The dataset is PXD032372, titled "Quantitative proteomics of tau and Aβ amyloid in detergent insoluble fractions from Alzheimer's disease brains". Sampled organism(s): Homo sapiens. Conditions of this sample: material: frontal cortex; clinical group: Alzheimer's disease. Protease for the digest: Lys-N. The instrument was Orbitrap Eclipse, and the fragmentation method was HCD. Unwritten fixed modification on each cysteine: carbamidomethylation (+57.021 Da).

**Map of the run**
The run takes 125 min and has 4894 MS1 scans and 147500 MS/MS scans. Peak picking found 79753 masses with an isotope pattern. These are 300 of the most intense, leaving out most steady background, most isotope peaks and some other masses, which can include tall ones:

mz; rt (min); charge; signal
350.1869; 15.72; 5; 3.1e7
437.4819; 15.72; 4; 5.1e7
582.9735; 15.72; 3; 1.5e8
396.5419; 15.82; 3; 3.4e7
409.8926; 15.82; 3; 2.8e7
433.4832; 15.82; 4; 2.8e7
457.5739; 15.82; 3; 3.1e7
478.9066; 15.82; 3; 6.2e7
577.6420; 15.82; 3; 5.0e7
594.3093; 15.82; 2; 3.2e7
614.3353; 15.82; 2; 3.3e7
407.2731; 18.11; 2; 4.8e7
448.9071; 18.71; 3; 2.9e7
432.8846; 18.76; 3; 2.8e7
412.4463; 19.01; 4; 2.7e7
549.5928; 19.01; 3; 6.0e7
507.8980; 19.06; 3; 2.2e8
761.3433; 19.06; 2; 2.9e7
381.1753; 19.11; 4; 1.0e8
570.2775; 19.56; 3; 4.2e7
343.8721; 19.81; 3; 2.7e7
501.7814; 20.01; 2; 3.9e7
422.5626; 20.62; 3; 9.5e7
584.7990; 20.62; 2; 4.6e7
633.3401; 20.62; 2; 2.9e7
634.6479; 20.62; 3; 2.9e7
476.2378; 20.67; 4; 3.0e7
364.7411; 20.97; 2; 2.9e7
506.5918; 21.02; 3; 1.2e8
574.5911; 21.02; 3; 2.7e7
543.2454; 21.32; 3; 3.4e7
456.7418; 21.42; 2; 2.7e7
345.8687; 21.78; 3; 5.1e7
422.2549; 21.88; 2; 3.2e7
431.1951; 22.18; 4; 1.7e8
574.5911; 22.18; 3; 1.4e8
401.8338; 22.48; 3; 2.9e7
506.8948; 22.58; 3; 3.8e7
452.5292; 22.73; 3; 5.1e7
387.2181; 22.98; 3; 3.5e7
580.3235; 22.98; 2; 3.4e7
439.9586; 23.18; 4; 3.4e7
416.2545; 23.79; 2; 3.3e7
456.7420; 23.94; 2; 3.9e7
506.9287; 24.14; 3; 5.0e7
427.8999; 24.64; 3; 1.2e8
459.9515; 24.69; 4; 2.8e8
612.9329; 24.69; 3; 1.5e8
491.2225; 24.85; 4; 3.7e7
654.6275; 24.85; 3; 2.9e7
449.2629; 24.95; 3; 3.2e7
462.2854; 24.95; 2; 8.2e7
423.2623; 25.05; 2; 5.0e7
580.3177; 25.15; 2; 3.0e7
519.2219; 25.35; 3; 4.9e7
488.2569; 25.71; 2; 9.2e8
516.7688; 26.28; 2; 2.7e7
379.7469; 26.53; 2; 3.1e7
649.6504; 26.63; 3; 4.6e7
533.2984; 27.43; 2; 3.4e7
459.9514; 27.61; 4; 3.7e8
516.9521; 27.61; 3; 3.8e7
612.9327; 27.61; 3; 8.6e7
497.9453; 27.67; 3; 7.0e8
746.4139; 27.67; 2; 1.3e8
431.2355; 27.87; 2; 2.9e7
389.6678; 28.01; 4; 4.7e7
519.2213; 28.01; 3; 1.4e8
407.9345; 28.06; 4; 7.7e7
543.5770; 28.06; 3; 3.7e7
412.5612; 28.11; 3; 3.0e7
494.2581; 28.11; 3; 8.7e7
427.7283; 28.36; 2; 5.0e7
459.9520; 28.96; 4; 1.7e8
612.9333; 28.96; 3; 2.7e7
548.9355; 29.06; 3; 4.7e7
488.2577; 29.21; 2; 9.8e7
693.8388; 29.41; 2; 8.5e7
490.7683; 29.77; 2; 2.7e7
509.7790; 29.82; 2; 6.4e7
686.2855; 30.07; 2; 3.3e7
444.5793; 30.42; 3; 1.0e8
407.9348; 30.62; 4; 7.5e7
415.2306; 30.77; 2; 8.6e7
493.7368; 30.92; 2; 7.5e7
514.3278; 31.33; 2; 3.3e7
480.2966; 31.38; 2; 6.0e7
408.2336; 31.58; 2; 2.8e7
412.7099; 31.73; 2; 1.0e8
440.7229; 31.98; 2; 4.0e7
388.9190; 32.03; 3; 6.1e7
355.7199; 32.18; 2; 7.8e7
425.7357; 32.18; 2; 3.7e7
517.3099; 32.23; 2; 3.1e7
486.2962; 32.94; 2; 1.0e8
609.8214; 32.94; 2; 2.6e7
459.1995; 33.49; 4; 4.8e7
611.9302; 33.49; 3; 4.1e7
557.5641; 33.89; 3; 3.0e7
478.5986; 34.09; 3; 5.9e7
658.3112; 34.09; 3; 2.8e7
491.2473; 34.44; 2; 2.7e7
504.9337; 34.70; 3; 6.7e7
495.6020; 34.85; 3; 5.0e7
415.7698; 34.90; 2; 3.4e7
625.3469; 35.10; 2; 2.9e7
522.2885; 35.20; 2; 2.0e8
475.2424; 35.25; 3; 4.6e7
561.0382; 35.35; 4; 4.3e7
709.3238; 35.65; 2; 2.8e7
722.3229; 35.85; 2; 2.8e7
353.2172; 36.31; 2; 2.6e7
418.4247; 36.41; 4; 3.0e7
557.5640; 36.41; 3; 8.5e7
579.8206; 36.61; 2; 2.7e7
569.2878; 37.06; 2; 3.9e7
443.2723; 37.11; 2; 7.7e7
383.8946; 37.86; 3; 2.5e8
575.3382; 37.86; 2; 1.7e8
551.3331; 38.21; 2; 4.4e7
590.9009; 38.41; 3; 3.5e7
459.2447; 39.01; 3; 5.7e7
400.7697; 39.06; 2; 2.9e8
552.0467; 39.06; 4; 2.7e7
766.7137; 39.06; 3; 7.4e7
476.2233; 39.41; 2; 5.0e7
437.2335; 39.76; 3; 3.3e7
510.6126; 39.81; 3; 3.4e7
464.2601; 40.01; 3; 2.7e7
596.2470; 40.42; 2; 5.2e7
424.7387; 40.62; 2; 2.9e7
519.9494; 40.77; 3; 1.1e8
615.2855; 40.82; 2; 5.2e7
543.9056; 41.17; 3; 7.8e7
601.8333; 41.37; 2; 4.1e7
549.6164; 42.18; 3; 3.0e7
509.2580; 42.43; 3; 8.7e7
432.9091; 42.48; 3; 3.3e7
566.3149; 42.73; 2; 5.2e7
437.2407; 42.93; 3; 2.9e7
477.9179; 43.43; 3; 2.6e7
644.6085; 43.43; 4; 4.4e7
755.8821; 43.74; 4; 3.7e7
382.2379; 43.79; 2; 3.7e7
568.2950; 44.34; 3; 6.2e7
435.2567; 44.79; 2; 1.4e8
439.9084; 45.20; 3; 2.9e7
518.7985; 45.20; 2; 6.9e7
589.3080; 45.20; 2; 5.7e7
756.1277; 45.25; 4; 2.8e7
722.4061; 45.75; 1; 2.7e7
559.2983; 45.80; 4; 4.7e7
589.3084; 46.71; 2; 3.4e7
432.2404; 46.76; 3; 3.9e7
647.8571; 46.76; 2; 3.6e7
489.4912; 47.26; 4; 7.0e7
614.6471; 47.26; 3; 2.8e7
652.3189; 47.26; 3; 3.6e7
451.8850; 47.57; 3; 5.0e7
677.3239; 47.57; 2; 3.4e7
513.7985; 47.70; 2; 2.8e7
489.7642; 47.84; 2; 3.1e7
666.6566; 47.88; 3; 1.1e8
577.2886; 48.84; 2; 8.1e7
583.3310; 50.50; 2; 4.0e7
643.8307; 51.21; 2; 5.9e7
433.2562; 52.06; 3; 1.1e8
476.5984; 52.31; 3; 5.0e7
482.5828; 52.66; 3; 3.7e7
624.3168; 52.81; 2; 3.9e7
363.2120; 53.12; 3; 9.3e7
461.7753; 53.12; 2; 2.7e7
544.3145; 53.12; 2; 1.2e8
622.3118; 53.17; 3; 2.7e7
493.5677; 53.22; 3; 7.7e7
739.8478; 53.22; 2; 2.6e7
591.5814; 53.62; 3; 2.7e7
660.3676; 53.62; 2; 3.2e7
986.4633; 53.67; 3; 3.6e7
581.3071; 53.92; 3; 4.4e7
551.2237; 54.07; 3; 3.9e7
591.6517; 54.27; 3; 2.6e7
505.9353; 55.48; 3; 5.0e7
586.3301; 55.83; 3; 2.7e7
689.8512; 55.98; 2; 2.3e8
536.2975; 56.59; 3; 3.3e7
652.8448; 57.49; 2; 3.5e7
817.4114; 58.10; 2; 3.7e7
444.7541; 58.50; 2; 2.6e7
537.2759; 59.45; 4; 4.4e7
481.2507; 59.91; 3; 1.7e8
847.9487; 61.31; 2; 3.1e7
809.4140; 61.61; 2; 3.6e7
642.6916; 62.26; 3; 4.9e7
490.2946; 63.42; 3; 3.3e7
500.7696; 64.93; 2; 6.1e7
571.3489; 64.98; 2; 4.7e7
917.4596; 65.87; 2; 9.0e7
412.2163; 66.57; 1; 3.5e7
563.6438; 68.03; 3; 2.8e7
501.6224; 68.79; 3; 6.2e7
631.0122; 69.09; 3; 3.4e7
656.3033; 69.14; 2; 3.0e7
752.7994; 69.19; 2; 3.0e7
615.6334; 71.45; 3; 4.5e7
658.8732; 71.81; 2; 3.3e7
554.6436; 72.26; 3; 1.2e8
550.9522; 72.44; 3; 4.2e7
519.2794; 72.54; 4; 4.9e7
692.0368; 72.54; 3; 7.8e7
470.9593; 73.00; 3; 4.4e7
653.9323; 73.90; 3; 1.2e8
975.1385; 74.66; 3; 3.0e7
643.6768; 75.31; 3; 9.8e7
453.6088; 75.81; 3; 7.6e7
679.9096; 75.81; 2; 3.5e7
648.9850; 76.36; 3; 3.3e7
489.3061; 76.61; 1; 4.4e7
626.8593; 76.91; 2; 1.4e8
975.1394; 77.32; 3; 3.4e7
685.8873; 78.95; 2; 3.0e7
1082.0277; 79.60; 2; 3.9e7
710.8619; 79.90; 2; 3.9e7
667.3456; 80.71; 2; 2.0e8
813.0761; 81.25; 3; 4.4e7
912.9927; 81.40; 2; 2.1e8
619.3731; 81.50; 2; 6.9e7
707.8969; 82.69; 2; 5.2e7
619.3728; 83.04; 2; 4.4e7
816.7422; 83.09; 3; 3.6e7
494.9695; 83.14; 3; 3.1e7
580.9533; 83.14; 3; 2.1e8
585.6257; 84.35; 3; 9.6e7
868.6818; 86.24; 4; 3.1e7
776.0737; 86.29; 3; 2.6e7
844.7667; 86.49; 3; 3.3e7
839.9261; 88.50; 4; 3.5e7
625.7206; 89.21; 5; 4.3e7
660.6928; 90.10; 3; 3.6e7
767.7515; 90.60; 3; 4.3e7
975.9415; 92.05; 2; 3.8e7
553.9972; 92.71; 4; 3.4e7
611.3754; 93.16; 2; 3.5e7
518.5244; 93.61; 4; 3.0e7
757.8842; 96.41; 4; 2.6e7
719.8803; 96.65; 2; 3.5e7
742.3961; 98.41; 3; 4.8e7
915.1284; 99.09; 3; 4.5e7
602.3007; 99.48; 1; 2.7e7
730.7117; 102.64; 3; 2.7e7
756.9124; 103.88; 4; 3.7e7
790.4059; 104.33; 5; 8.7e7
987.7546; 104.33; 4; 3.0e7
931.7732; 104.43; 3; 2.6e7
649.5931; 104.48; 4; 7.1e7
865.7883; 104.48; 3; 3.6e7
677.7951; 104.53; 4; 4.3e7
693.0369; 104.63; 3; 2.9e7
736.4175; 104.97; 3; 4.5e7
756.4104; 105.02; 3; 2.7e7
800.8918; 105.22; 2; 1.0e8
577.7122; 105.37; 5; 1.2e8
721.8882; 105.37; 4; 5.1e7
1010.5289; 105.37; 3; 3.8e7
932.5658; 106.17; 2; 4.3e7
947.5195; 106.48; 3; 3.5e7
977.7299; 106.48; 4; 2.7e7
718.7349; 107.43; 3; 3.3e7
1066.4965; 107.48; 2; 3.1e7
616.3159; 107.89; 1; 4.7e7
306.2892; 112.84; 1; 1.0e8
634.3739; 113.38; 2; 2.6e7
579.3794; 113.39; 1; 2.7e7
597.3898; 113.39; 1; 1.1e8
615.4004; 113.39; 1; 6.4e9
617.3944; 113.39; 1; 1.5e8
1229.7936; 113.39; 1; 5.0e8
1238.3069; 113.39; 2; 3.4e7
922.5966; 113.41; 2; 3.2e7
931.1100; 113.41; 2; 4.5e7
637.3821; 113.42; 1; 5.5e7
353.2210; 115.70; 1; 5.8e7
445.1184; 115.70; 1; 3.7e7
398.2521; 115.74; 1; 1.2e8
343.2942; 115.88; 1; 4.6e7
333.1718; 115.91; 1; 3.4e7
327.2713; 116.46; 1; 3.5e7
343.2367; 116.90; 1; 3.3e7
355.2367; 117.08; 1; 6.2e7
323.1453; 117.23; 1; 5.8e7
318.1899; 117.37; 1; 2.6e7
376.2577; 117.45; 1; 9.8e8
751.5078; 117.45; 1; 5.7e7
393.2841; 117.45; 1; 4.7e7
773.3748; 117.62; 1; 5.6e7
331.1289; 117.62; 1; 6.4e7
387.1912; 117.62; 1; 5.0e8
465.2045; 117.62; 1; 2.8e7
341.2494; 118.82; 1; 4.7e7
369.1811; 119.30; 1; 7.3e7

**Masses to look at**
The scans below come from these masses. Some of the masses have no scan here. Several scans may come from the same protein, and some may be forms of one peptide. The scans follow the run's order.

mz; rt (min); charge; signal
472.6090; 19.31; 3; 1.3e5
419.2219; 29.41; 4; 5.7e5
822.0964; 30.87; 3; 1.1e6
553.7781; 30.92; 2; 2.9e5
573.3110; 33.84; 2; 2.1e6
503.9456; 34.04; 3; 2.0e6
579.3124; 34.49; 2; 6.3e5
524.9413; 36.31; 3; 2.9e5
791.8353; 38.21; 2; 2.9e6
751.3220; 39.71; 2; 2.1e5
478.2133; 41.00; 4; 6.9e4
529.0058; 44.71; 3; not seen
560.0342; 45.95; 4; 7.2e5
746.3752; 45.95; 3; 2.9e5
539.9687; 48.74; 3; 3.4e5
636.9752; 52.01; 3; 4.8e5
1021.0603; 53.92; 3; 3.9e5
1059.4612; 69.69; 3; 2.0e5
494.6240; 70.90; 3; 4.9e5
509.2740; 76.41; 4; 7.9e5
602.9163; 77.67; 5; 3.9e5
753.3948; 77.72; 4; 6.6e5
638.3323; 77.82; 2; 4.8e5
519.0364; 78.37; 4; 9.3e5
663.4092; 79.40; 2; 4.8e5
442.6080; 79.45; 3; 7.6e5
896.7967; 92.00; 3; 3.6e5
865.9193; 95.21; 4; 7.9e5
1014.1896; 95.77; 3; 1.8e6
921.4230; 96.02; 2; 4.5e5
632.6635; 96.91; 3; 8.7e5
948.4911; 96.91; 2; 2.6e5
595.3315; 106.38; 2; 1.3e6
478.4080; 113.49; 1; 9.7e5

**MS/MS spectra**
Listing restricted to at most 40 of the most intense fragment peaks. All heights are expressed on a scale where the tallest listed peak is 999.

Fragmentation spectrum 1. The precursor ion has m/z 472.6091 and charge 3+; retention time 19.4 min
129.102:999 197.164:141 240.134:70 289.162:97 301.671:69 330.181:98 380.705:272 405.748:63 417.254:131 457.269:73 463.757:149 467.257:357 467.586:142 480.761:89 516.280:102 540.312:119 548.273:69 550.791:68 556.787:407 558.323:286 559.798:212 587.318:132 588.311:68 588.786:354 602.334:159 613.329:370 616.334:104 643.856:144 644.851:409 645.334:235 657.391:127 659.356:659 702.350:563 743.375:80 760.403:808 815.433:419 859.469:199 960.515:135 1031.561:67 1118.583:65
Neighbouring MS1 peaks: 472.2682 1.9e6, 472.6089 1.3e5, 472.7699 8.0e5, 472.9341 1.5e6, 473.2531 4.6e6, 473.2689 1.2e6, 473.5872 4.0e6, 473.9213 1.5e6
Fragment ions: no ion series assigned
Plausible peptides: no reliable match

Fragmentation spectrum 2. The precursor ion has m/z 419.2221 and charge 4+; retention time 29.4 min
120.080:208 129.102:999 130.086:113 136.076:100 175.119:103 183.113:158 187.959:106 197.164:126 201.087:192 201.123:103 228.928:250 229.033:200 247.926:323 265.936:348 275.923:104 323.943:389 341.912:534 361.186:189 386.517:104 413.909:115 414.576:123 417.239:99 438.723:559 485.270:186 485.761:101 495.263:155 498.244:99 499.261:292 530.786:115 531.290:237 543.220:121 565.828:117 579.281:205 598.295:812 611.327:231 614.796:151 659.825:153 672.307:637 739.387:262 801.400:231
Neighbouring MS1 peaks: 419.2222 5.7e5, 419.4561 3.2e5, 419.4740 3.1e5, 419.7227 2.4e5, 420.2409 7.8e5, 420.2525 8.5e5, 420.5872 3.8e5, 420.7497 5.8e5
Fragment ions: b2-H2O^2 = 120.080; y3 = 361.186; y7^2 = 438.723; b4 = 485.270; y8^2 = 495.263; y4 = 498.244; y9^2 = 530.786; y5 = 611.327; y11^2 = 659.825; y6 = 739.387
Plausible peptides:
* KQVEEALHQLHARD (99%)
Source protein: 26S proteasome non-ATPase regulatory subunit 9 (PSMD9, O00233)

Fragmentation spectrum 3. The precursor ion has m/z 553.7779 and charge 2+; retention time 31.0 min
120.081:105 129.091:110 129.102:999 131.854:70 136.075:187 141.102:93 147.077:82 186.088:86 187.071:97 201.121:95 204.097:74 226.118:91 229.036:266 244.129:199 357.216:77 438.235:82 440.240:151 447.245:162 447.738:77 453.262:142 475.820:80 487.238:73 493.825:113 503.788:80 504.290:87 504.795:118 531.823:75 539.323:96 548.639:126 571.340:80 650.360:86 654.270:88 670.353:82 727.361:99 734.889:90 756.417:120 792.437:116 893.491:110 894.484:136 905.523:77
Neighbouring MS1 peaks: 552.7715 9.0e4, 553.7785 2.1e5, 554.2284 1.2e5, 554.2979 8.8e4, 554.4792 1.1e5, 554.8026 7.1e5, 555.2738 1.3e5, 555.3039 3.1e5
Fragment ions: y2-NH3 = 187.071; y2 = 204.097; b2-H2O = 226.118; b2 = 244.129; b3 = 357.216; b4-H2O = 440.240; b5 = 571.340; b7 = 756.417
Plausible peptides:
* KDLTIGQM(ox)QG (90%)
Source protein: Protein phosphatase methylesterase 1 (PPME1, Q9Y570)

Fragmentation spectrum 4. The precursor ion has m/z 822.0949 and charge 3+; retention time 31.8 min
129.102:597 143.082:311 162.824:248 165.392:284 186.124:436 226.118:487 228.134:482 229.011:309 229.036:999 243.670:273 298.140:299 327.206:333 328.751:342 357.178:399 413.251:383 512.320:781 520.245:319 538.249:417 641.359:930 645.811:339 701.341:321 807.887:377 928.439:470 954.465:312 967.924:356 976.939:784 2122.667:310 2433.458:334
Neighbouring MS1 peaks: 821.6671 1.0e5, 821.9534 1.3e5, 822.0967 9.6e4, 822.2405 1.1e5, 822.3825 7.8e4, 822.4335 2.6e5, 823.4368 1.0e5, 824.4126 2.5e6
Fragment ions: no ion series assigned
Plausible peptides: no peptide assigned

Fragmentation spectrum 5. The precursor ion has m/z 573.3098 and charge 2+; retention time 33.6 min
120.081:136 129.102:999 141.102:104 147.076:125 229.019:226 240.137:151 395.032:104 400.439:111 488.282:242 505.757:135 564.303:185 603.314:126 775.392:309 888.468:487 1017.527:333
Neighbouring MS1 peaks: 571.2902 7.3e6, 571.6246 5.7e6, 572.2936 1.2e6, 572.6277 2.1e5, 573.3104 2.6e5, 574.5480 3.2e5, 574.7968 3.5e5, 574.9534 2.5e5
Fragment ions: b2-H2O = 240.137; y4 = 488.282; parent-H2O^2 = 564.303; y5 = 603.314; y7 = 775.392; y8 = 888.468; y9 = 1017.527
Plausible peptides:
* KELTADAREL (99%)
Source protein: LIM and senescent cell antigen-like-containing domain protein 1 (LIMS1, P48059)

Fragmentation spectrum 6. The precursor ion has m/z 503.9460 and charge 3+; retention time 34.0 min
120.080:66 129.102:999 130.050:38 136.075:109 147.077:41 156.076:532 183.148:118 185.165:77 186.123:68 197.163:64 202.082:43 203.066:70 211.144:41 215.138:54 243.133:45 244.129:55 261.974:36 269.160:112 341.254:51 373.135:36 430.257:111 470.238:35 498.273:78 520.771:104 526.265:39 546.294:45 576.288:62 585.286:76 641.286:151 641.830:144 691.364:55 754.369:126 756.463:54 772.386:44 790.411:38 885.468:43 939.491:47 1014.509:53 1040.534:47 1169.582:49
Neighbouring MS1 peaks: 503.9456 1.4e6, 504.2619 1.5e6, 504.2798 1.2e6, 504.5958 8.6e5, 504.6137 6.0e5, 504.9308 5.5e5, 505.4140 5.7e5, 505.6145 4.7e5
Fragment ions: y1 = 156.076; int(GK) = 186.123; b2-NH3 = 211.144; int(IE-CO) = 215.138; int(IE) = 243.133; y2 = 269.160; b3 = 341.254; int(DQE) = 373.135; parent-NH3^3 = 498.273; y9^2 = 520.771; y4 = 526.265; y10-H2O^2 = 576.288; y10^2 = 585.286; y5 = 641.286; y11^2 = 641.830; y12^2 = 691.364; y6 = 754.369; b7 = 756.463; y8 = 939.491; y9 = 1040.534; y10 = 1169.582
Plausible peptides:
* KVIETGKIDQEIH (99%)
Source protein: Contactin-associated protein-like 2 (CNTNAP2, Q9UHC6)

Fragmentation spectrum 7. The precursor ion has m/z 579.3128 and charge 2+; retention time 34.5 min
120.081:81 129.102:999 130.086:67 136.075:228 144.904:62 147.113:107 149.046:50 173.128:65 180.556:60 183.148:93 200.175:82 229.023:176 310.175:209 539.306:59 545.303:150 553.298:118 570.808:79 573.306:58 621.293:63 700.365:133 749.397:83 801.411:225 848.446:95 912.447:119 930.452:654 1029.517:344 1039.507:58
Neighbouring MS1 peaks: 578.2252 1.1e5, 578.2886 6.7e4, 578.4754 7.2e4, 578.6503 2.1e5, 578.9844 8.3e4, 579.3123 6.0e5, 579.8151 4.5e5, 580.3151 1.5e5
Fragment ions: imm. F = 120.081; y1-H2O = 129.102; y1-NH3 = 130.086; imm. Y = 136.075; y1 = 147.113; a2 = 200.175; y2 = 310.175; y5 = 553.298; y6 = 700.365; y7 = 801.411; b8 = 848.446; y8-H2O = 912.447; y8 = 930.452; y9 = 1029.517
Plausible peptides:
* KVETFSGVYK (98%)
Source protein: Small ribosomal subunit protein eS7 (RPS7, P62081)

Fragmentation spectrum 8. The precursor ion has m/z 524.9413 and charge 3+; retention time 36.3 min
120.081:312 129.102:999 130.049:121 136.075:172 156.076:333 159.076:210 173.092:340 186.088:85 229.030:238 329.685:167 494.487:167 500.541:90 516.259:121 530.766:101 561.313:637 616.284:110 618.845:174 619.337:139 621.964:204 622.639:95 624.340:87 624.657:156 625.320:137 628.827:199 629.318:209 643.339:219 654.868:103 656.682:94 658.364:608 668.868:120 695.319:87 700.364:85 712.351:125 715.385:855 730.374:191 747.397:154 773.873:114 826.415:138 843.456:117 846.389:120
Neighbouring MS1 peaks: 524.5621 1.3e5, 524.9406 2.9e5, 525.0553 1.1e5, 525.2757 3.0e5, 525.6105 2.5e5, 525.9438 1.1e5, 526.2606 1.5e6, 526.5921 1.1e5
Fragment ions: imm. F = 120.081; int(GQ) = 186.088; y6^2 = 329.685; y5 = 561.313; b6-H2O = 625.320; b6 = 643.339; y6 = 658.364; b7-H2O = 712.351; y7 = 715.385; b7 = 730.374; y8-NH3 = 826.415; y8 = 843.456
Plausible peptides:
* KLGQSESQGPPRAFA (90%)
Source protein: 26S proteasome non-ATPase regulatory subunit 9 (PSMD9, O00233)

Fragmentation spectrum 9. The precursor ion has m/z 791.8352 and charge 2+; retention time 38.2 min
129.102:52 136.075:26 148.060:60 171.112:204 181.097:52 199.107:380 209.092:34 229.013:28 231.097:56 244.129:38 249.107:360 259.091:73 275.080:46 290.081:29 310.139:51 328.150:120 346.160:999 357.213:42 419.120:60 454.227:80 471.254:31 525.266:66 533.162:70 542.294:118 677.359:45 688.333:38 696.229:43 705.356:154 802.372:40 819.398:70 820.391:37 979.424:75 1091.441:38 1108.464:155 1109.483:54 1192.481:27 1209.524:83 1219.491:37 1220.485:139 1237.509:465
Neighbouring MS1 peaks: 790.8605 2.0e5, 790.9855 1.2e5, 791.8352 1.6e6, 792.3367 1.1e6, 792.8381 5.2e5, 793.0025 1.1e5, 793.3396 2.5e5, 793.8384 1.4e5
Fragment ions: imm. Y = 136.075; y1 = 148.060; int(PT-CO) = 171.112; int(PT-H2O) = 181.097; int(PT) = 199.107; y2-H2O = 231.097; b2 = 244.129; y2 = 249.107; int(EE) = 259.091; int(NC) = 275.080; int(CE) = 290.081; y3-H2O = 328.150; y3 = 346.160; b3 = 357.213; int(CEE) = 419.120; b4-NH3 = 454.227; b4 = 471.254; b5-NH3 = 525.266; int(NCEE) = 533.162; b5 = 542.294; a6 = 677.359; b6-NH3 = 688.333; b6 = 705.356; b7-NH3 = 802.372; b7 = 819.398; b8 = 979.424; b9-NH3 = 1091.441; b9 = 1108.464; a10 = 1209.524; b10-H2O = 1219.491; b10-NH3 = 1220.485; b10 = 1237.509
Plausible peptides:
* KDINAYNCEEPTE (99%)
Source protein: Peroxiredoxin-6 (PRDX6, P30041)

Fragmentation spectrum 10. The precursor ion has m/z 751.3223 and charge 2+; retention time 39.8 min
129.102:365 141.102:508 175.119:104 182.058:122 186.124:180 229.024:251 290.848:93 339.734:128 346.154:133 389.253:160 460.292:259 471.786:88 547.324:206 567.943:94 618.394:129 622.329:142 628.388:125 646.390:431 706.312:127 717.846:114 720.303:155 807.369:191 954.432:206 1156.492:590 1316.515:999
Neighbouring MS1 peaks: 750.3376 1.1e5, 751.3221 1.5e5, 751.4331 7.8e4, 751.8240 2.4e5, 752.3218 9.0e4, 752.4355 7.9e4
Fragment ions: b2 = 186.124; b3 = 346.154; y10 = 1156.492; y11 = 1316.515
Plausible peptides:
* GKCEDHSPMKTDP (25%)

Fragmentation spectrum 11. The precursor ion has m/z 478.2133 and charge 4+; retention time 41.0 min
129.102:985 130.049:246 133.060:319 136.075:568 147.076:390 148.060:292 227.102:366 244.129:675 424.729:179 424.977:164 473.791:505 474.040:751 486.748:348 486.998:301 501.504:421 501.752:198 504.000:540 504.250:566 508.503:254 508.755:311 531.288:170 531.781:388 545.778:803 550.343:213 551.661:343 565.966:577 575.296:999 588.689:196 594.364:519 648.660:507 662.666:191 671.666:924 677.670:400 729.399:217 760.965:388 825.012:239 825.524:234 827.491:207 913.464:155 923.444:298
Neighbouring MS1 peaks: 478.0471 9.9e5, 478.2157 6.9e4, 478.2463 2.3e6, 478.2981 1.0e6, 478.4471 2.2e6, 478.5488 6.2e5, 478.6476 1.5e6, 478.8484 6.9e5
Fragment ions: y1-H2O = 130.049; y1 = 148.060; b9 = 913.464
Plausible peptides:
* KAADPVPSFDESSQDTSE (60%)
Source protein: ATPase family AAA domain-containing protein 5 (ATAD5, Q96QE3), if the peptide is right

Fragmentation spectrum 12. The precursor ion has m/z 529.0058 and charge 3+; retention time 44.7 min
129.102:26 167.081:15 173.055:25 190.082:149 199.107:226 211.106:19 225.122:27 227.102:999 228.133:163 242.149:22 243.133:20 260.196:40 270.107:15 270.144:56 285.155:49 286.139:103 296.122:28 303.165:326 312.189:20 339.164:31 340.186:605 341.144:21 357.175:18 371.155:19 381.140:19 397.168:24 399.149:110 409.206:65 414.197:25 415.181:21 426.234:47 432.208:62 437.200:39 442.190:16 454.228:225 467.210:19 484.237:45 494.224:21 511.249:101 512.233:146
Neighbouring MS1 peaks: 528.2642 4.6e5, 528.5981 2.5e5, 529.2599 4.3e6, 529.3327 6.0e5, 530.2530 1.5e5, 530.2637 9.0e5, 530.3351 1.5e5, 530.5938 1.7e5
Fragment ions: y2-NH3 = 173.055; y2 = 190.082
Plausible peptides:
* KALKILRRVAVFNG (35%)
Source protein: Organic anion transporter 3 (SLC22A8, Q8TCC7), if the peptide is right

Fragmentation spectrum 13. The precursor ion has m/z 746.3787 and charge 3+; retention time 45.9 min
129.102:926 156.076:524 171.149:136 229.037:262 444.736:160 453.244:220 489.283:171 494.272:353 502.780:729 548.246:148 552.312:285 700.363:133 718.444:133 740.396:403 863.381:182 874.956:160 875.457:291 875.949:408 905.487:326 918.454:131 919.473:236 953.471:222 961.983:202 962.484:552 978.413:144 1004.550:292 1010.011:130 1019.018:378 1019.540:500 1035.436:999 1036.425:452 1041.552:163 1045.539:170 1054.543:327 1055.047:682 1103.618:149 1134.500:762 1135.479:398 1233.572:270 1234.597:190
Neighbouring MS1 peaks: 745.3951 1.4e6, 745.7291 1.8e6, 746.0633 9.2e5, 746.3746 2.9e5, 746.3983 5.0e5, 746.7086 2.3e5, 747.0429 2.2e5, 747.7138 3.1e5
Fragment ions: b8-NH3^2 = 444.736; b8^2 = 453.244; b4 = 494.272; b9^2 = 502.780; b10^2 = 552.312; y8 = 863.381; b8 = 905.487; y9 = 978.413; b9 = 1004.550; b19^2 = 1010.011; y10 = 1035.436; b10 = 1103.618; y11 = 1134.500; y12 = 1233.572
Plausible peptides:
* KDHLPVSQVVVGDTDRQGSEA (90%)
Source protein: Contactin-associated protein-like 2 (CNTNAP2, Q9UHC6)

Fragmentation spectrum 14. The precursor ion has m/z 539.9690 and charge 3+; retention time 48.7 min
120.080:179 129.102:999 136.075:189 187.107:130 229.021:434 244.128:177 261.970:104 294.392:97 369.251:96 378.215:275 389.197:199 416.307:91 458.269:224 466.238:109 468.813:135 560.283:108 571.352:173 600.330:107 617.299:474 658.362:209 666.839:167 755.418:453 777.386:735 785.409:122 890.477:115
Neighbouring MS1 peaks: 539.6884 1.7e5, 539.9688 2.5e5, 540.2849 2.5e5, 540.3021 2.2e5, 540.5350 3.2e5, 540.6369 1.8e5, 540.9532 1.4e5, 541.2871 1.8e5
Fragment ions: imm. Y = 136.075; b2 = 244.128; y6^2 = 389.197; y3 = 466.238; b6 = 600.330; y6 = 777.386; y7 = 890.477
Plausible peptides:
* KDAATIKLPVDQYR (90%)
Source protein: Triple QxxK/R motif-containing protein (TRIQK, Q629K1)

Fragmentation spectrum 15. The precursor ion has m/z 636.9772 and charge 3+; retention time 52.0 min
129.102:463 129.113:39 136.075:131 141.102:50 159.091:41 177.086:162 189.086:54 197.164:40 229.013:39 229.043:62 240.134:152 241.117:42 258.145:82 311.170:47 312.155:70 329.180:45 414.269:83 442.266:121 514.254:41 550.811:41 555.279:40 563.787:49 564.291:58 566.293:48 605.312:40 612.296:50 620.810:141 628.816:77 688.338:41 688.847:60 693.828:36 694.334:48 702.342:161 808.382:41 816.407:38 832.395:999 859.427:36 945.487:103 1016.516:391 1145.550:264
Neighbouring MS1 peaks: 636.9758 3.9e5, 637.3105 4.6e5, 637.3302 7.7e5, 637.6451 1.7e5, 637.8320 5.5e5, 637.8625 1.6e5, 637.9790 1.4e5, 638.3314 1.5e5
Fragment ions: imm. R = 129.113; imm. Y = 136.075; imm. W = 159.091; y2 = 177.086; b8^2 = 514.254; b9-NH3^2 = 555.279; b9^2 = 563.787; b9^2 13C = 564.291; b10-NH3^2 = 612.296; b10^2 = 620.810; b11-NH3^2 = 693.828; b11-NH3^2 13C = 694.334; b11^2 = 702.342
Plausible peptides:
* KNRAEQWNVNYVETSA (90%)
Source protein: Ras-related protein Ral-A (RALA, P11233)

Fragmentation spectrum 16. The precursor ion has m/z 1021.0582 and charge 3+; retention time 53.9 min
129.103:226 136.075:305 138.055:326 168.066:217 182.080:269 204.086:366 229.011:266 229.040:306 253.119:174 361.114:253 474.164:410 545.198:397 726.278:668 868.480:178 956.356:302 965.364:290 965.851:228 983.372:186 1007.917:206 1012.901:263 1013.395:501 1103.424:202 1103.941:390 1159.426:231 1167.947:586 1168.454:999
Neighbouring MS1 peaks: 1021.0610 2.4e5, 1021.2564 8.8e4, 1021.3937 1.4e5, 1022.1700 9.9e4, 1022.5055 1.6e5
Fragment ions: imm. Y = 136.075; y1 = 182.080; y2 = 253.119; int(EPSC) = 474.164; y6 = 726.278; y17-NH3^2 = 965.364; b17^2 = 965.851; b18-H2O^2 = 1013.395; b19^2 = 1103.941; b20-H2O^2 = 1159.426; b20^2 = 1168.454
Plausible peptides:
* KCTCDETGYSGATCHN(deam)SIYEPSCEAY (25%)
* KCTCDETGYSGATCHNSIYEPSCEAY with an M+1 precursor (20%)
The extra dalton could be deamidation or an isotope peak.
Source protein: Contactin-associated protein-like 2 (CNTNAP2, Q9UHC6), if the peptide is right

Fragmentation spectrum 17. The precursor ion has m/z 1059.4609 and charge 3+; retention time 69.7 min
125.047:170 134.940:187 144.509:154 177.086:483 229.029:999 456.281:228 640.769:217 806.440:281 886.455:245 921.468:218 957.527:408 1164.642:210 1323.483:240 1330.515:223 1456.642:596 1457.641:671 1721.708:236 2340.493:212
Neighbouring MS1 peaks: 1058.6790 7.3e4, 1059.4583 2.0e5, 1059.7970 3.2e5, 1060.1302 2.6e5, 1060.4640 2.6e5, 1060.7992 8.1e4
Fragment ions: y2 = 177.086; b4 = 456.281; y8 = 806.440; y9 = 921.468; b9 = 957.527; y13 = 1456.642; y13 13C = 1457.641
Plausible peptides:
* KEVVSLTEACCAEGADPDCYDTRTSALSA (60%)
Source protein: Vitamin D-binding protein (GC, P02774), if the peptide is right

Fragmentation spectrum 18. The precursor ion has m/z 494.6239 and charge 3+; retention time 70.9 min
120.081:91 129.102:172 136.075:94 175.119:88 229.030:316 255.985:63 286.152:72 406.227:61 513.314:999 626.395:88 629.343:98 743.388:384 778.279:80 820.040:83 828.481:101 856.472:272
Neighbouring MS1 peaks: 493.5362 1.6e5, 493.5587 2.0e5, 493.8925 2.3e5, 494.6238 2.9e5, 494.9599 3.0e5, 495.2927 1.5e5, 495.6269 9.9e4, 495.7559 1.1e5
Fragment ions: y1 = 175.119; y2-NH3 = 286.152; y4 = 513.314; y5 = 626.395; b6 = 629.343; b7 = 743.388; a8 = 828.481; b8 = 856.472
Plausible peptides:
* KGLLGCNIIPLQR (90%)
Source protein: 26S proteasome non-ATPase regulatory subunit 9 (PSMD9, O00233)

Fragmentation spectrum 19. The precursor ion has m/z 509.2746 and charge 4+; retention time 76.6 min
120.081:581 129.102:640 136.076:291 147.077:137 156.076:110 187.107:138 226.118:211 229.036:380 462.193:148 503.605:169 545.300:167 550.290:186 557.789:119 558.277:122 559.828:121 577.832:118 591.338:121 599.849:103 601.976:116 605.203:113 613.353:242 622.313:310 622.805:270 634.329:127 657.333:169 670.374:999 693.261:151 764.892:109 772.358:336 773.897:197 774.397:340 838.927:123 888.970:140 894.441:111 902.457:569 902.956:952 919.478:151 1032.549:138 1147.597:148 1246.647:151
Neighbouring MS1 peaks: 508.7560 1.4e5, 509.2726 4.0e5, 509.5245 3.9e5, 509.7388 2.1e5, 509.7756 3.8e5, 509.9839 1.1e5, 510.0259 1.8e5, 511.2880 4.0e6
Fragment ions: imm. F = 120.081; imm. Y = 136.076; b15^3 = 601.976; b10-NH3^2 = 634.329; b5 = 657.333; b12^2 = 764.892; b6 = 772.358; y15^2 = 888.970; b15^2 = 902.457; b15^2 13C = 902.956
Plausible peptides:
* KEHYVDLKDRPFFAGLV (90%)
Source protein: Isoform 3 of Nucleoside diphosphate kinase B (NME2, P22392-2) (or a close relative)

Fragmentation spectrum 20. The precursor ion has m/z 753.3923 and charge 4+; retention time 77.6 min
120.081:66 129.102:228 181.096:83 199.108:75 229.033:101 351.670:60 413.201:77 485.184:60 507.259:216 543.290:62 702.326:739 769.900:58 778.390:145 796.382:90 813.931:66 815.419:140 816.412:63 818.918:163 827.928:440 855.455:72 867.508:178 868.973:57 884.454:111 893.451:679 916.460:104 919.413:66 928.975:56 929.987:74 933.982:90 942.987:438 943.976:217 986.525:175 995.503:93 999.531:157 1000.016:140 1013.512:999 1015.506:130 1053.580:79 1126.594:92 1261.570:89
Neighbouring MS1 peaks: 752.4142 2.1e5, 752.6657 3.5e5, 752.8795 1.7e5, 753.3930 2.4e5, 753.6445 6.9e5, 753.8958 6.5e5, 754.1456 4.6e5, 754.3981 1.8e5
Fragment ions: y1-H2O = 129.102; int(TP-H2O) = 181.096; int(TP) = 199.108; y6^2 = 351.670; int(TPVD) = 413.201; int(PEEE) = 485.184; y9^2 = 507.259; y6 = 702.326; b14^2 = 778.390; y7 = 815.419; b15-H2O^2 = 818.918; b15^2 = 827.928; b8 = 867.508; b16-H2O^2 = 884.454; b16^2 = 893.451; y8 = 916.460; b17-H2O^2 = 933.982; b17^2 = 942.987; y9-H2O = 995.503; b18^2 = 999.531; y9 = 1013.512; b9 = 1053.580; y10 = 1126.594
Plausible peptides:
* KRVATPVDWKDGDSVMVLPTIPEEEAK (90%)
Source protein: Peroxiredoxin-6 (PRDX6, P30041)

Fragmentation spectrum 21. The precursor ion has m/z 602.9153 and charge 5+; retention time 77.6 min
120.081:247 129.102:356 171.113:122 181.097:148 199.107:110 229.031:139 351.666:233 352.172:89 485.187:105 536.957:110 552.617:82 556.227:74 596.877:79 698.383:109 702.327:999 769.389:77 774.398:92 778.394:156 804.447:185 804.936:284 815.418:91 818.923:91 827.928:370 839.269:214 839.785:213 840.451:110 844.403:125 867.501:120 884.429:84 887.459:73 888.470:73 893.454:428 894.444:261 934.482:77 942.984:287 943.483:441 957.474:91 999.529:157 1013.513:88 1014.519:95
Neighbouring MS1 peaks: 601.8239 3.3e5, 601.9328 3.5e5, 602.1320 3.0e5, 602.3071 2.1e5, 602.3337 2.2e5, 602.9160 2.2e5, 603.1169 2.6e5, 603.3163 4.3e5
The same neutral mass as scan 20, in a different charge state and at about the same time. Recurring here: scan 20's b15^2, b16^2, b17^2, b18^2, y6, y6^2, y7 and y9.
Fragment ions: y1-H2O = 129.102; int(VA) = 171.113; int(TP-H2O) = 181.097; int(TP) = 199.107; y6^2 = 351.666; int(PEEE) = 485.187; int(PEEEA) = 556.227; y6 = 702.327; b14-H2O^2 = 769.389; b14^2 = 778.394; y7 = 815.418; b15-H2O^2 = 818.923; b15^2 = 827.928; b8 = 867.501; b16^2 = 893.454; b17-NH3^2 = 934.482; b17^2 = 942.984; b17^2 13C = 943.483; b18^2 = 999.529; y9 = 1013.513; y9 13C = 1014.519
Plausible peptides:
* KRVATPVDWKDGDSVMVLPTIPEEEAK (90%)
Source protein: Peroxiredoxin-6 (PRDX6, P30041)

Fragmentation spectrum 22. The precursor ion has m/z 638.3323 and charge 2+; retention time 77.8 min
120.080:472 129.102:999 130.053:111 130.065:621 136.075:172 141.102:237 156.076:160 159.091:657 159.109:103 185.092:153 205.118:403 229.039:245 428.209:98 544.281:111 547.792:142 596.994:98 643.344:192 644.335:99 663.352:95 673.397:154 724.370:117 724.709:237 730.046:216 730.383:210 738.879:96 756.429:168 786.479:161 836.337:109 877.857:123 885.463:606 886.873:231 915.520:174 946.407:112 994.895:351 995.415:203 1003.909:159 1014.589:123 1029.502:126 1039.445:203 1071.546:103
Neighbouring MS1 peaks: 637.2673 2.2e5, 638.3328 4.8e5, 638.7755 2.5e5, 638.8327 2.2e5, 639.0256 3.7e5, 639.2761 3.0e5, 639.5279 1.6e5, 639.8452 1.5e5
Fragment ions: imm. W = 159.091; y2 = 205.118; b6 = 643.344; b7 = 756.429; b8 = 885.463; b9 = 1071.546
Plausible peptides:
* KSLENAIEWSV (90%)
Source protein: Protein phosphatase methylesterase 1 (PPME1, Q9Y570)

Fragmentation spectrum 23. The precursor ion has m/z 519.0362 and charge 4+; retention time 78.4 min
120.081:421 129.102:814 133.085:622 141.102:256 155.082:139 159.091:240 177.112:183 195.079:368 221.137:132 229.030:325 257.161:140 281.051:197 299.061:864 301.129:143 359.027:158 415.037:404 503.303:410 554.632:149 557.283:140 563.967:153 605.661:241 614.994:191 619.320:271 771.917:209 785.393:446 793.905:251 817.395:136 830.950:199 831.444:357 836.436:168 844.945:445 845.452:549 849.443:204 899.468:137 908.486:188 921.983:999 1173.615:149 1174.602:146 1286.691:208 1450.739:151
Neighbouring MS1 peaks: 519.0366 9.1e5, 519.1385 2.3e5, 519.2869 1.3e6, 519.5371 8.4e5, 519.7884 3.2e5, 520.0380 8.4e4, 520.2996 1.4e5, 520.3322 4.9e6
Fragment ions: b2-H2O^2 = 120.081; b2 = 257.161; b4 = 557.283; b15^3 = 614.994; b6 = 785.393; b13-NH3^2 = 836.436; b13^2 = 844.945; b13^2 13C = 845.452; b15^2 = 921.983
Plausible peptides:
* KQHYIDLKDRPFFPGLV (90%)
Source protein: Isoform 3 of Nucleoside diphosphate kinase B (NME2, P22392-2) (or a close relative)

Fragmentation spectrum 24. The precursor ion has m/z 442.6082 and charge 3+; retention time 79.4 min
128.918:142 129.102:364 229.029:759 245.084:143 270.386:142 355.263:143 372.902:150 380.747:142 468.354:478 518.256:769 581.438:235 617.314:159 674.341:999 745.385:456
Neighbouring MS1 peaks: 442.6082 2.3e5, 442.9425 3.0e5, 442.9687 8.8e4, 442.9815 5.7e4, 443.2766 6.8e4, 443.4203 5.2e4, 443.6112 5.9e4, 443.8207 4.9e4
Fragment ions: b4 = 468.354; y4 = 518.256; b5 = 581.438; y6 = 674.341; y7 = 745.385
Plausible peptides:
* KLLLLAGVDRLD (90%)
Source protein: Protein phosphatase methylesterase 1 (PPME1, Q9Y570)

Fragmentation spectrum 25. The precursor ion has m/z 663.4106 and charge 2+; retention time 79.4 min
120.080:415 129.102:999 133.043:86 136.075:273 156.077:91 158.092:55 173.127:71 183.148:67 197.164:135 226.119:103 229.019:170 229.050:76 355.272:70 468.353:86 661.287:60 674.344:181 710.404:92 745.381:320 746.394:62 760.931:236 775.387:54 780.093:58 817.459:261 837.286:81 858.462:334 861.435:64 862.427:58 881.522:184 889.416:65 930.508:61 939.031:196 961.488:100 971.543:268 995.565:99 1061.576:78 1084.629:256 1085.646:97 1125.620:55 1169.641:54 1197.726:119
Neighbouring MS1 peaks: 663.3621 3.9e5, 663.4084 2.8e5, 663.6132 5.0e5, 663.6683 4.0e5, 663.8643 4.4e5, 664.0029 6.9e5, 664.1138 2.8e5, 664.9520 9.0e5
The same neutral mass as scan 24, at another charge and at about the same time. The peaks in common include scan 24's b4, y6 and y7.
Fragment ions: b3 = 355.272; b4 = 468.353; y6 = 674.344; y7 = 745.381; y8 = 858.462; y9 = 971.543; y10 = 1084.629; y11 = 1197.726
Plausible peptides:
* KLLLLAGVDRLD (99%)
Source protein: Protein phosphatase methylesterase 1 (PPME1, Q9Y570)

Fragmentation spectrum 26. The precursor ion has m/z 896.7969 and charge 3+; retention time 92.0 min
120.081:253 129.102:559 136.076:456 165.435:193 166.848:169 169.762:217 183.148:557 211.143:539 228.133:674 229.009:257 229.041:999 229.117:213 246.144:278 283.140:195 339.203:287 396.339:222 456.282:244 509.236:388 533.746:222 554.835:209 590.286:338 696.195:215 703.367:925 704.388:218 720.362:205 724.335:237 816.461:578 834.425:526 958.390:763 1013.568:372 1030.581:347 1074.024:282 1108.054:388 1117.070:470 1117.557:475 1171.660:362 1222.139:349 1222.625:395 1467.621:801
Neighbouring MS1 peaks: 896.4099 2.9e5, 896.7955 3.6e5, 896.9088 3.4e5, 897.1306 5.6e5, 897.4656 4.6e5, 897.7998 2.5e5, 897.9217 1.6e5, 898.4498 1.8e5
Fragment ions: imm. F = 120.081; y2-H2O = 228.133; y2-NH3 = 229.117; y2 = 246.144; int(PLQ) = 339.203; y4 = 456.282; b5 = 590.286; b6 = 703.367; b7 = 816.461; y9 = 1013.568; b9 = 1030.581; b21-H2O^2 = 1108.054; b21^2 = 1117.070; y11 = 1171.660; b23^2 = 1222.139
Plausible peptides:
* KENFAILTIDGDEASAVRTNSPLQV (90%)
Source protein: Contactin-associated protein-like 2 (CNTNAP2, Q9UHC6)

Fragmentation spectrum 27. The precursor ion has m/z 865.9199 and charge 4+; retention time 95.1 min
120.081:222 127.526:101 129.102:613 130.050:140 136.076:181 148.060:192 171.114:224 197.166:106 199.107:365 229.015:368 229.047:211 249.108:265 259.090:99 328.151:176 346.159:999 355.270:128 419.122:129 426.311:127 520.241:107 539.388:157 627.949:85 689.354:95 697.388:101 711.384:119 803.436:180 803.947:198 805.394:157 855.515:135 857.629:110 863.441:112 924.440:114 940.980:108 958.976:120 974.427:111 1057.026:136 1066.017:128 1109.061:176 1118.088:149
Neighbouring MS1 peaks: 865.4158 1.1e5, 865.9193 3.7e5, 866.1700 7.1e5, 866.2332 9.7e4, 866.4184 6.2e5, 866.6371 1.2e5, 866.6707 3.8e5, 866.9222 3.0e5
Compared with scan 9, the neutral mass is about 1877.99 Da heavier. The peaks in common include that scan's y1, y2 and y3.
Fragment ions: y1-H2O = 130.050; imm. Y = 136.076; y1 = 148.060; y2 = 249.108; y3-H2O = 328.151; y3 = 346.159; b3 = 355.270; int(CEE) = 419.122; b4 = 426.311; b5 = 539.388; b13^2 = 711.384; b15^2 = 803.436; b20^2 = 1118.088
Plausible peptides:
* KLIALSIDSVEDHLAWSKDINAYNCEEPTE (90%)
Source protein: Peroxiredoxin-6 (PRDX6, P30041)

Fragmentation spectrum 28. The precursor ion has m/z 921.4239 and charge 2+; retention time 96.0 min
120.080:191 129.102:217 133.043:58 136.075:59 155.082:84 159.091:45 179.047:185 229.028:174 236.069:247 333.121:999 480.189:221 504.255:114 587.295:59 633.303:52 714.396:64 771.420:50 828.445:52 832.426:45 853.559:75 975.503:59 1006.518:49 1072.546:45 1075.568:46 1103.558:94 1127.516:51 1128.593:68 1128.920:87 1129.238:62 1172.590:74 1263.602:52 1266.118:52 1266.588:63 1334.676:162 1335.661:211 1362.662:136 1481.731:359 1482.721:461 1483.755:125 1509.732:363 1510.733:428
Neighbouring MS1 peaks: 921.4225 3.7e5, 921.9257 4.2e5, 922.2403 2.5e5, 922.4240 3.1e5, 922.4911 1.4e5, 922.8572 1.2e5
Fragment ions: imm. F = 120.080; imm. C(cam) = 133.043; int(PG) = 155.082; y1 = 179.047; y2 = 236.069; y3 = 333.121; y4 = 480.189; b4 = 504.255; b6 = 714.396; b7 = 771.420; b8 = 828.445; b9 = 975.503; a10 = 1075.568; b10 = 1103.558; b11 = 1263.602; b12 = 1362.662; a13 = 1481.731; b13 = 1509.732; b13 13C = 1510.733
Plausible peptides:
* RFAEPIGGFQCVFPGC (99%)
Source protein: Protein phosphatase methylesterase 1 (PPME1, Q9Y570)

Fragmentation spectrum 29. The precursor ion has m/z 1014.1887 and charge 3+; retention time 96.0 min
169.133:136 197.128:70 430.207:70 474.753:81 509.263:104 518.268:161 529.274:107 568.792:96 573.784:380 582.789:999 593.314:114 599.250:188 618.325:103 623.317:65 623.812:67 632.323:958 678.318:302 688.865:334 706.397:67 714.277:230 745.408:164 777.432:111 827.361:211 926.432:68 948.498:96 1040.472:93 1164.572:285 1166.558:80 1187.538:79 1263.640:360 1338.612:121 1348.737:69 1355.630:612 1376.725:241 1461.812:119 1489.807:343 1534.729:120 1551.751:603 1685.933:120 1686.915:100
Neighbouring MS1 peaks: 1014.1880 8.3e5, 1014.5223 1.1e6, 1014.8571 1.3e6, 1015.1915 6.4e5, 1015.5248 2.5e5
Fragment ions: y9-H2O^2 = 573.784; y9^2 = 582.789; b10-H2O^2 = 623.317; b10-NH3^2 = 623.812; b10^2 = 632.323; b11^2 = 688.865; y9 = 1164.572; b10 = 1263.640; a11 = 1348.737; b11 = 1376.725
Plausible peptides:
* KRMFESENKILSKEGVIHFLELYET (55%)
Source protein: tRNA (guanosine(18)-2'-O)-methyltransferase TARBP1 (TARBP1, Q13395), if the peptide is right

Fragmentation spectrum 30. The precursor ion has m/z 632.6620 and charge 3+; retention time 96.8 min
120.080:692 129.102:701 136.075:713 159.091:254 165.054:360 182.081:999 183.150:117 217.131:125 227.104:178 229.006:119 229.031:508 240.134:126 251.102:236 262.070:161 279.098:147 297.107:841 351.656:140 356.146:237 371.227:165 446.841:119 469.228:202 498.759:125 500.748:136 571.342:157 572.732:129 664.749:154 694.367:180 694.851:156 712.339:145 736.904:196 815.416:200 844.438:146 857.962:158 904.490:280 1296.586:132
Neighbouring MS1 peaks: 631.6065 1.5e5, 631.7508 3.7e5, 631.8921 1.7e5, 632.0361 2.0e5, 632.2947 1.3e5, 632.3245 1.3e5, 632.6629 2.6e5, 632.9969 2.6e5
Fragment ions: imm. F = 120.080; imm. Y = 136.075; imm. W = 159.091; y1 = 182.081; b2-H2O = 240.134; y2-H2O = 279.098; y2 = 297.107; int(PEE) = 356.146; b3 = 371.227; int(PEEL) = 469.228; b5 = 571.342; b11^2 = 694.367; b14^2 = 857.962; b7 = 904.490
Plausible peptides:
* KEISLWFKPEELVDY (90%)
Source protein: Isoform 3 of Nucleoside diphosphate kinase B (NME2, P22392-2) (or a close relative)

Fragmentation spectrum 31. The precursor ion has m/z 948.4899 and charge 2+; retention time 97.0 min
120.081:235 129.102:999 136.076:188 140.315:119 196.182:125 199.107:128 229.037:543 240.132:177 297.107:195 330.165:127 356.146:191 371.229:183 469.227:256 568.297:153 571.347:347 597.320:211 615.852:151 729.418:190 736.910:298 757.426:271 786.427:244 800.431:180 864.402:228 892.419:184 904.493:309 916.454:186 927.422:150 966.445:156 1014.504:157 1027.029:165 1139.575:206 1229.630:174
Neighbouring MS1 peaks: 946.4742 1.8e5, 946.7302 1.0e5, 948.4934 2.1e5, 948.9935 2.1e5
Same neutral mass as scan 30, at another charge and at about the same time. Recurring here: scan 30's b3, b5, b7 and y2.
Fragment ions: imm. F = 120.081; imm. Y = 136.076; b2-H2O = 240.132; y2 = 297.107; int(EIS) = 330.165; int(PEE) = 356.146; b3 = 371.229; int(PEEL) = 469.227; int(PEELV) = 568.297; b5 = 571.347; b6 = 757.426; b13^2 = 800.431; y7 = 864.402; b7 = 904.493; y9 = 1139.575
Plausible peptides:
* KEISLWFKPEELVDY (90%)
Source protein: Isoform 3 of Nucleoside diphosphate kinase B (NME2, P22392-2) (or a close relative)

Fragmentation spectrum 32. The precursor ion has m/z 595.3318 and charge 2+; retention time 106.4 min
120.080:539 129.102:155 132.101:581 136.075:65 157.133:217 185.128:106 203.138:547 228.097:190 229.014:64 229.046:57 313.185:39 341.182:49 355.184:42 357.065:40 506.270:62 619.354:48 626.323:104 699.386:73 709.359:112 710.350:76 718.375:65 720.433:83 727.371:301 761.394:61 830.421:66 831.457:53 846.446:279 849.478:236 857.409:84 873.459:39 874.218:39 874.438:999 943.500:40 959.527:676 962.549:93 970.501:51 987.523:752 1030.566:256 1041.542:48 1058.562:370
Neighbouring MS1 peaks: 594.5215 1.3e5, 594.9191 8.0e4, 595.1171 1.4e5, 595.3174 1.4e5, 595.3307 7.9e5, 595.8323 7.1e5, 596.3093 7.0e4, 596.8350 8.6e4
Fragment ions: imm. F = 120.080; y1 = 132.101; y2-H2O = 185.128; y2 = 203.138; b2 = 228.097; a3 = 313.185; b3 = 341.182; b6-H2O^2 = 355.184; b5 = 626.323; b6-H2O = 709.359; b6-NH3 = 710.350; y6 = 720.433; b6 = 727.371; a7 = 846.446; y7 = 849.478; b7-NH3 = 857.409; b7 = 874.438; a8 = 959.527; b8-NH3 = 970.501; b8 = 987.523; a9 = 1030.566; b9-NH3 = 1041.542; b9 = 1058.562
Plausible peptides:
* (ac)-ANLERTFIAI (99%)
Source protein: Isoform 3 of Nucleoside diphosphate kinase B (NME2, P22392-2) (or a close relative)

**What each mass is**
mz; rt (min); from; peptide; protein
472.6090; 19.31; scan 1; not assigned; -
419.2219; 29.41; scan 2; KQVEEALHQLHARD; PSMD9
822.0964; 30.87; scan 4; not assigned; -
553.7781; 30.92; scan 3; KDLTIGQM(ox)QG; PPME1
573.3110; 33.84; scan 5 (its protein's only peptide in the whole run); KELTADAREL; LIMS1 (rests on one peptide)
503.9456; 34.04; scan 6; KVIETGKIDQEIH; CNTNAP2
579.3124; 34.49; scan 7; KVETFSGVYK; RPS7
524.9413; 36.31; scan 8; KLGQSESQGPPRAFA; PSMD9
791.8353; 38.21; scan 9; KDINAYNCEEPTE; PRDX6
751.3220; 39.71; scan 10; GKCEDHSPMKTDP (only a guess); -
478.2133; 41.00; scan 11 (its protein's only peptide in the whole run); KAADPVPSFDESSQDTSE (uncertain); ATAD5, if the peptide is right (rests on one peptide)
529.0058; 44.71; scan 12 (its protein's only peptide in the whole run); KALKILRRVAVFNG (only a guess); SLC22A8, if the peptide is right (rests on one peptide)
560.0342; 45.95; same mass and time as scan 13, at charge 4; KDHLPVSQVVVGDTDRQGSEA; CNTNAP2
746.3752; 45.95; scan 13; KDHLPVSQVVVGDTDRQGSEA; CNTNAP2
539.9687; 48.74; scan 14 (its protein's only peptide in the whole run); KDAATIKLPVDQYR; TRIQK (rests on one peptide)
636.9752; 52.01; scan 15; KNRAEQWNVNYVETSA; RALA
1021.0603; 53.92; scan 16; KCTCDETGYSGATCHN(deam)SIYEPSCEAY (only a guess); CNTNAP2, if the peptide is right
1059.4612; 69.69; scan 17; KEVVSLTEACCAEGADPDCYDTRTSALSA (uncertain); GC, if the peptide is right
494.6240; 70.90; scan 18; KGLLGCNIIPLQR; PSMD9
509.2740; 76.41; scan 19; KEHYVDLKDRPFFAGLV; NME2 (or a close relative)
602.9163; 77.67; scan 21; KRVATPVDWKDGDSVMVLPTIPEEEAK; PRDX6
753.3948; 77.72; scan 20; KRVATPVDWKDGDSVMVLPTIPEEEAK; PRDX6
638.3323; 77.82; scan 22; KSLENAIEWSV; PPME1
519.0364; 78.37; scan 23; KQHYIDLKDRPFFPGLV; NME2 (or a close relative)
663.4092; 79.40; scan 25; KLLLLAGVDRLD; PPME1
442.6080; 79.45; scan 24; KLLLLAGVDRLD; PPME1
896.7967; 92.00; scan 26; KENFAILTIDGDEASAVRTNSPLQV; CNTNAP2
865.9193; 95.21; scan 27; KLIALSIDSVEDHLAWSKDINAYNCEEPTE; PRDX6
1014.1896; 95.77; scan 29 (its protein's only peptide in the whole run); KRMFESENKILSKEGVIHFLELYET (uncertain); TARBP1, if the peptide is right (rests on one peptide)
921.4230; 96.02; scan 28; RFAEPIGGFQCVFPGC; PPME1
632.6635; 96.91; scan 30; KEISLWFKPEELVDY; NME2 (or a close relative)
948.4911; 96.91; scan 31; KEISLWFKPEELVDY; NME2 (or a close relative)
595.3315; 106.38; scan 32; (ac)-ANLERTFIAI; NME2 (or a close relative)
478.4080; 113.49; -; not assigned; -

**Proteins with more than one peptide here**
- Scans 2, 8 and 18: 3 peptides of 26S proteasome non-ATPase regulatory subunit 9 (PSMD9, O00233). These scans cover residues 91-104, 123-137 and 211-223 of its 223 residues.
- Scans 3, 22, 24, 25 and 28: 4 peptides of Protein phosphatase methylesterase 1 (PPME1, Q9Y570). These scans cover residues 206-216, 316-337 and 371-386 of its 386 residues.
- Scans 6, 13 and 26: 3 peptides of Contactin-associated protein-like 2 (CNTNAP2, Q9UHC6). These scans cover residues 466-490, 762-782 and 1156-1168 of its 1331 residues. Scan 16 may belong here too.
- Scans 9, 20, 21 and 27: 3 peptides of Peroxiredoxin-6 (PRDX6, P30041). These scans cover residues 67-96 and 173-199 of its 224 residues.
- Scans 19, 23, 30, 31 and 32: 4 peptides of Isoform 3 of Nucleoside diphosphate kinase B (NME2, P22392-2). These scans cover residues 49-65, 117-126, 164-180 and 243-257 of its 267 residues. Each could also come from a close relative.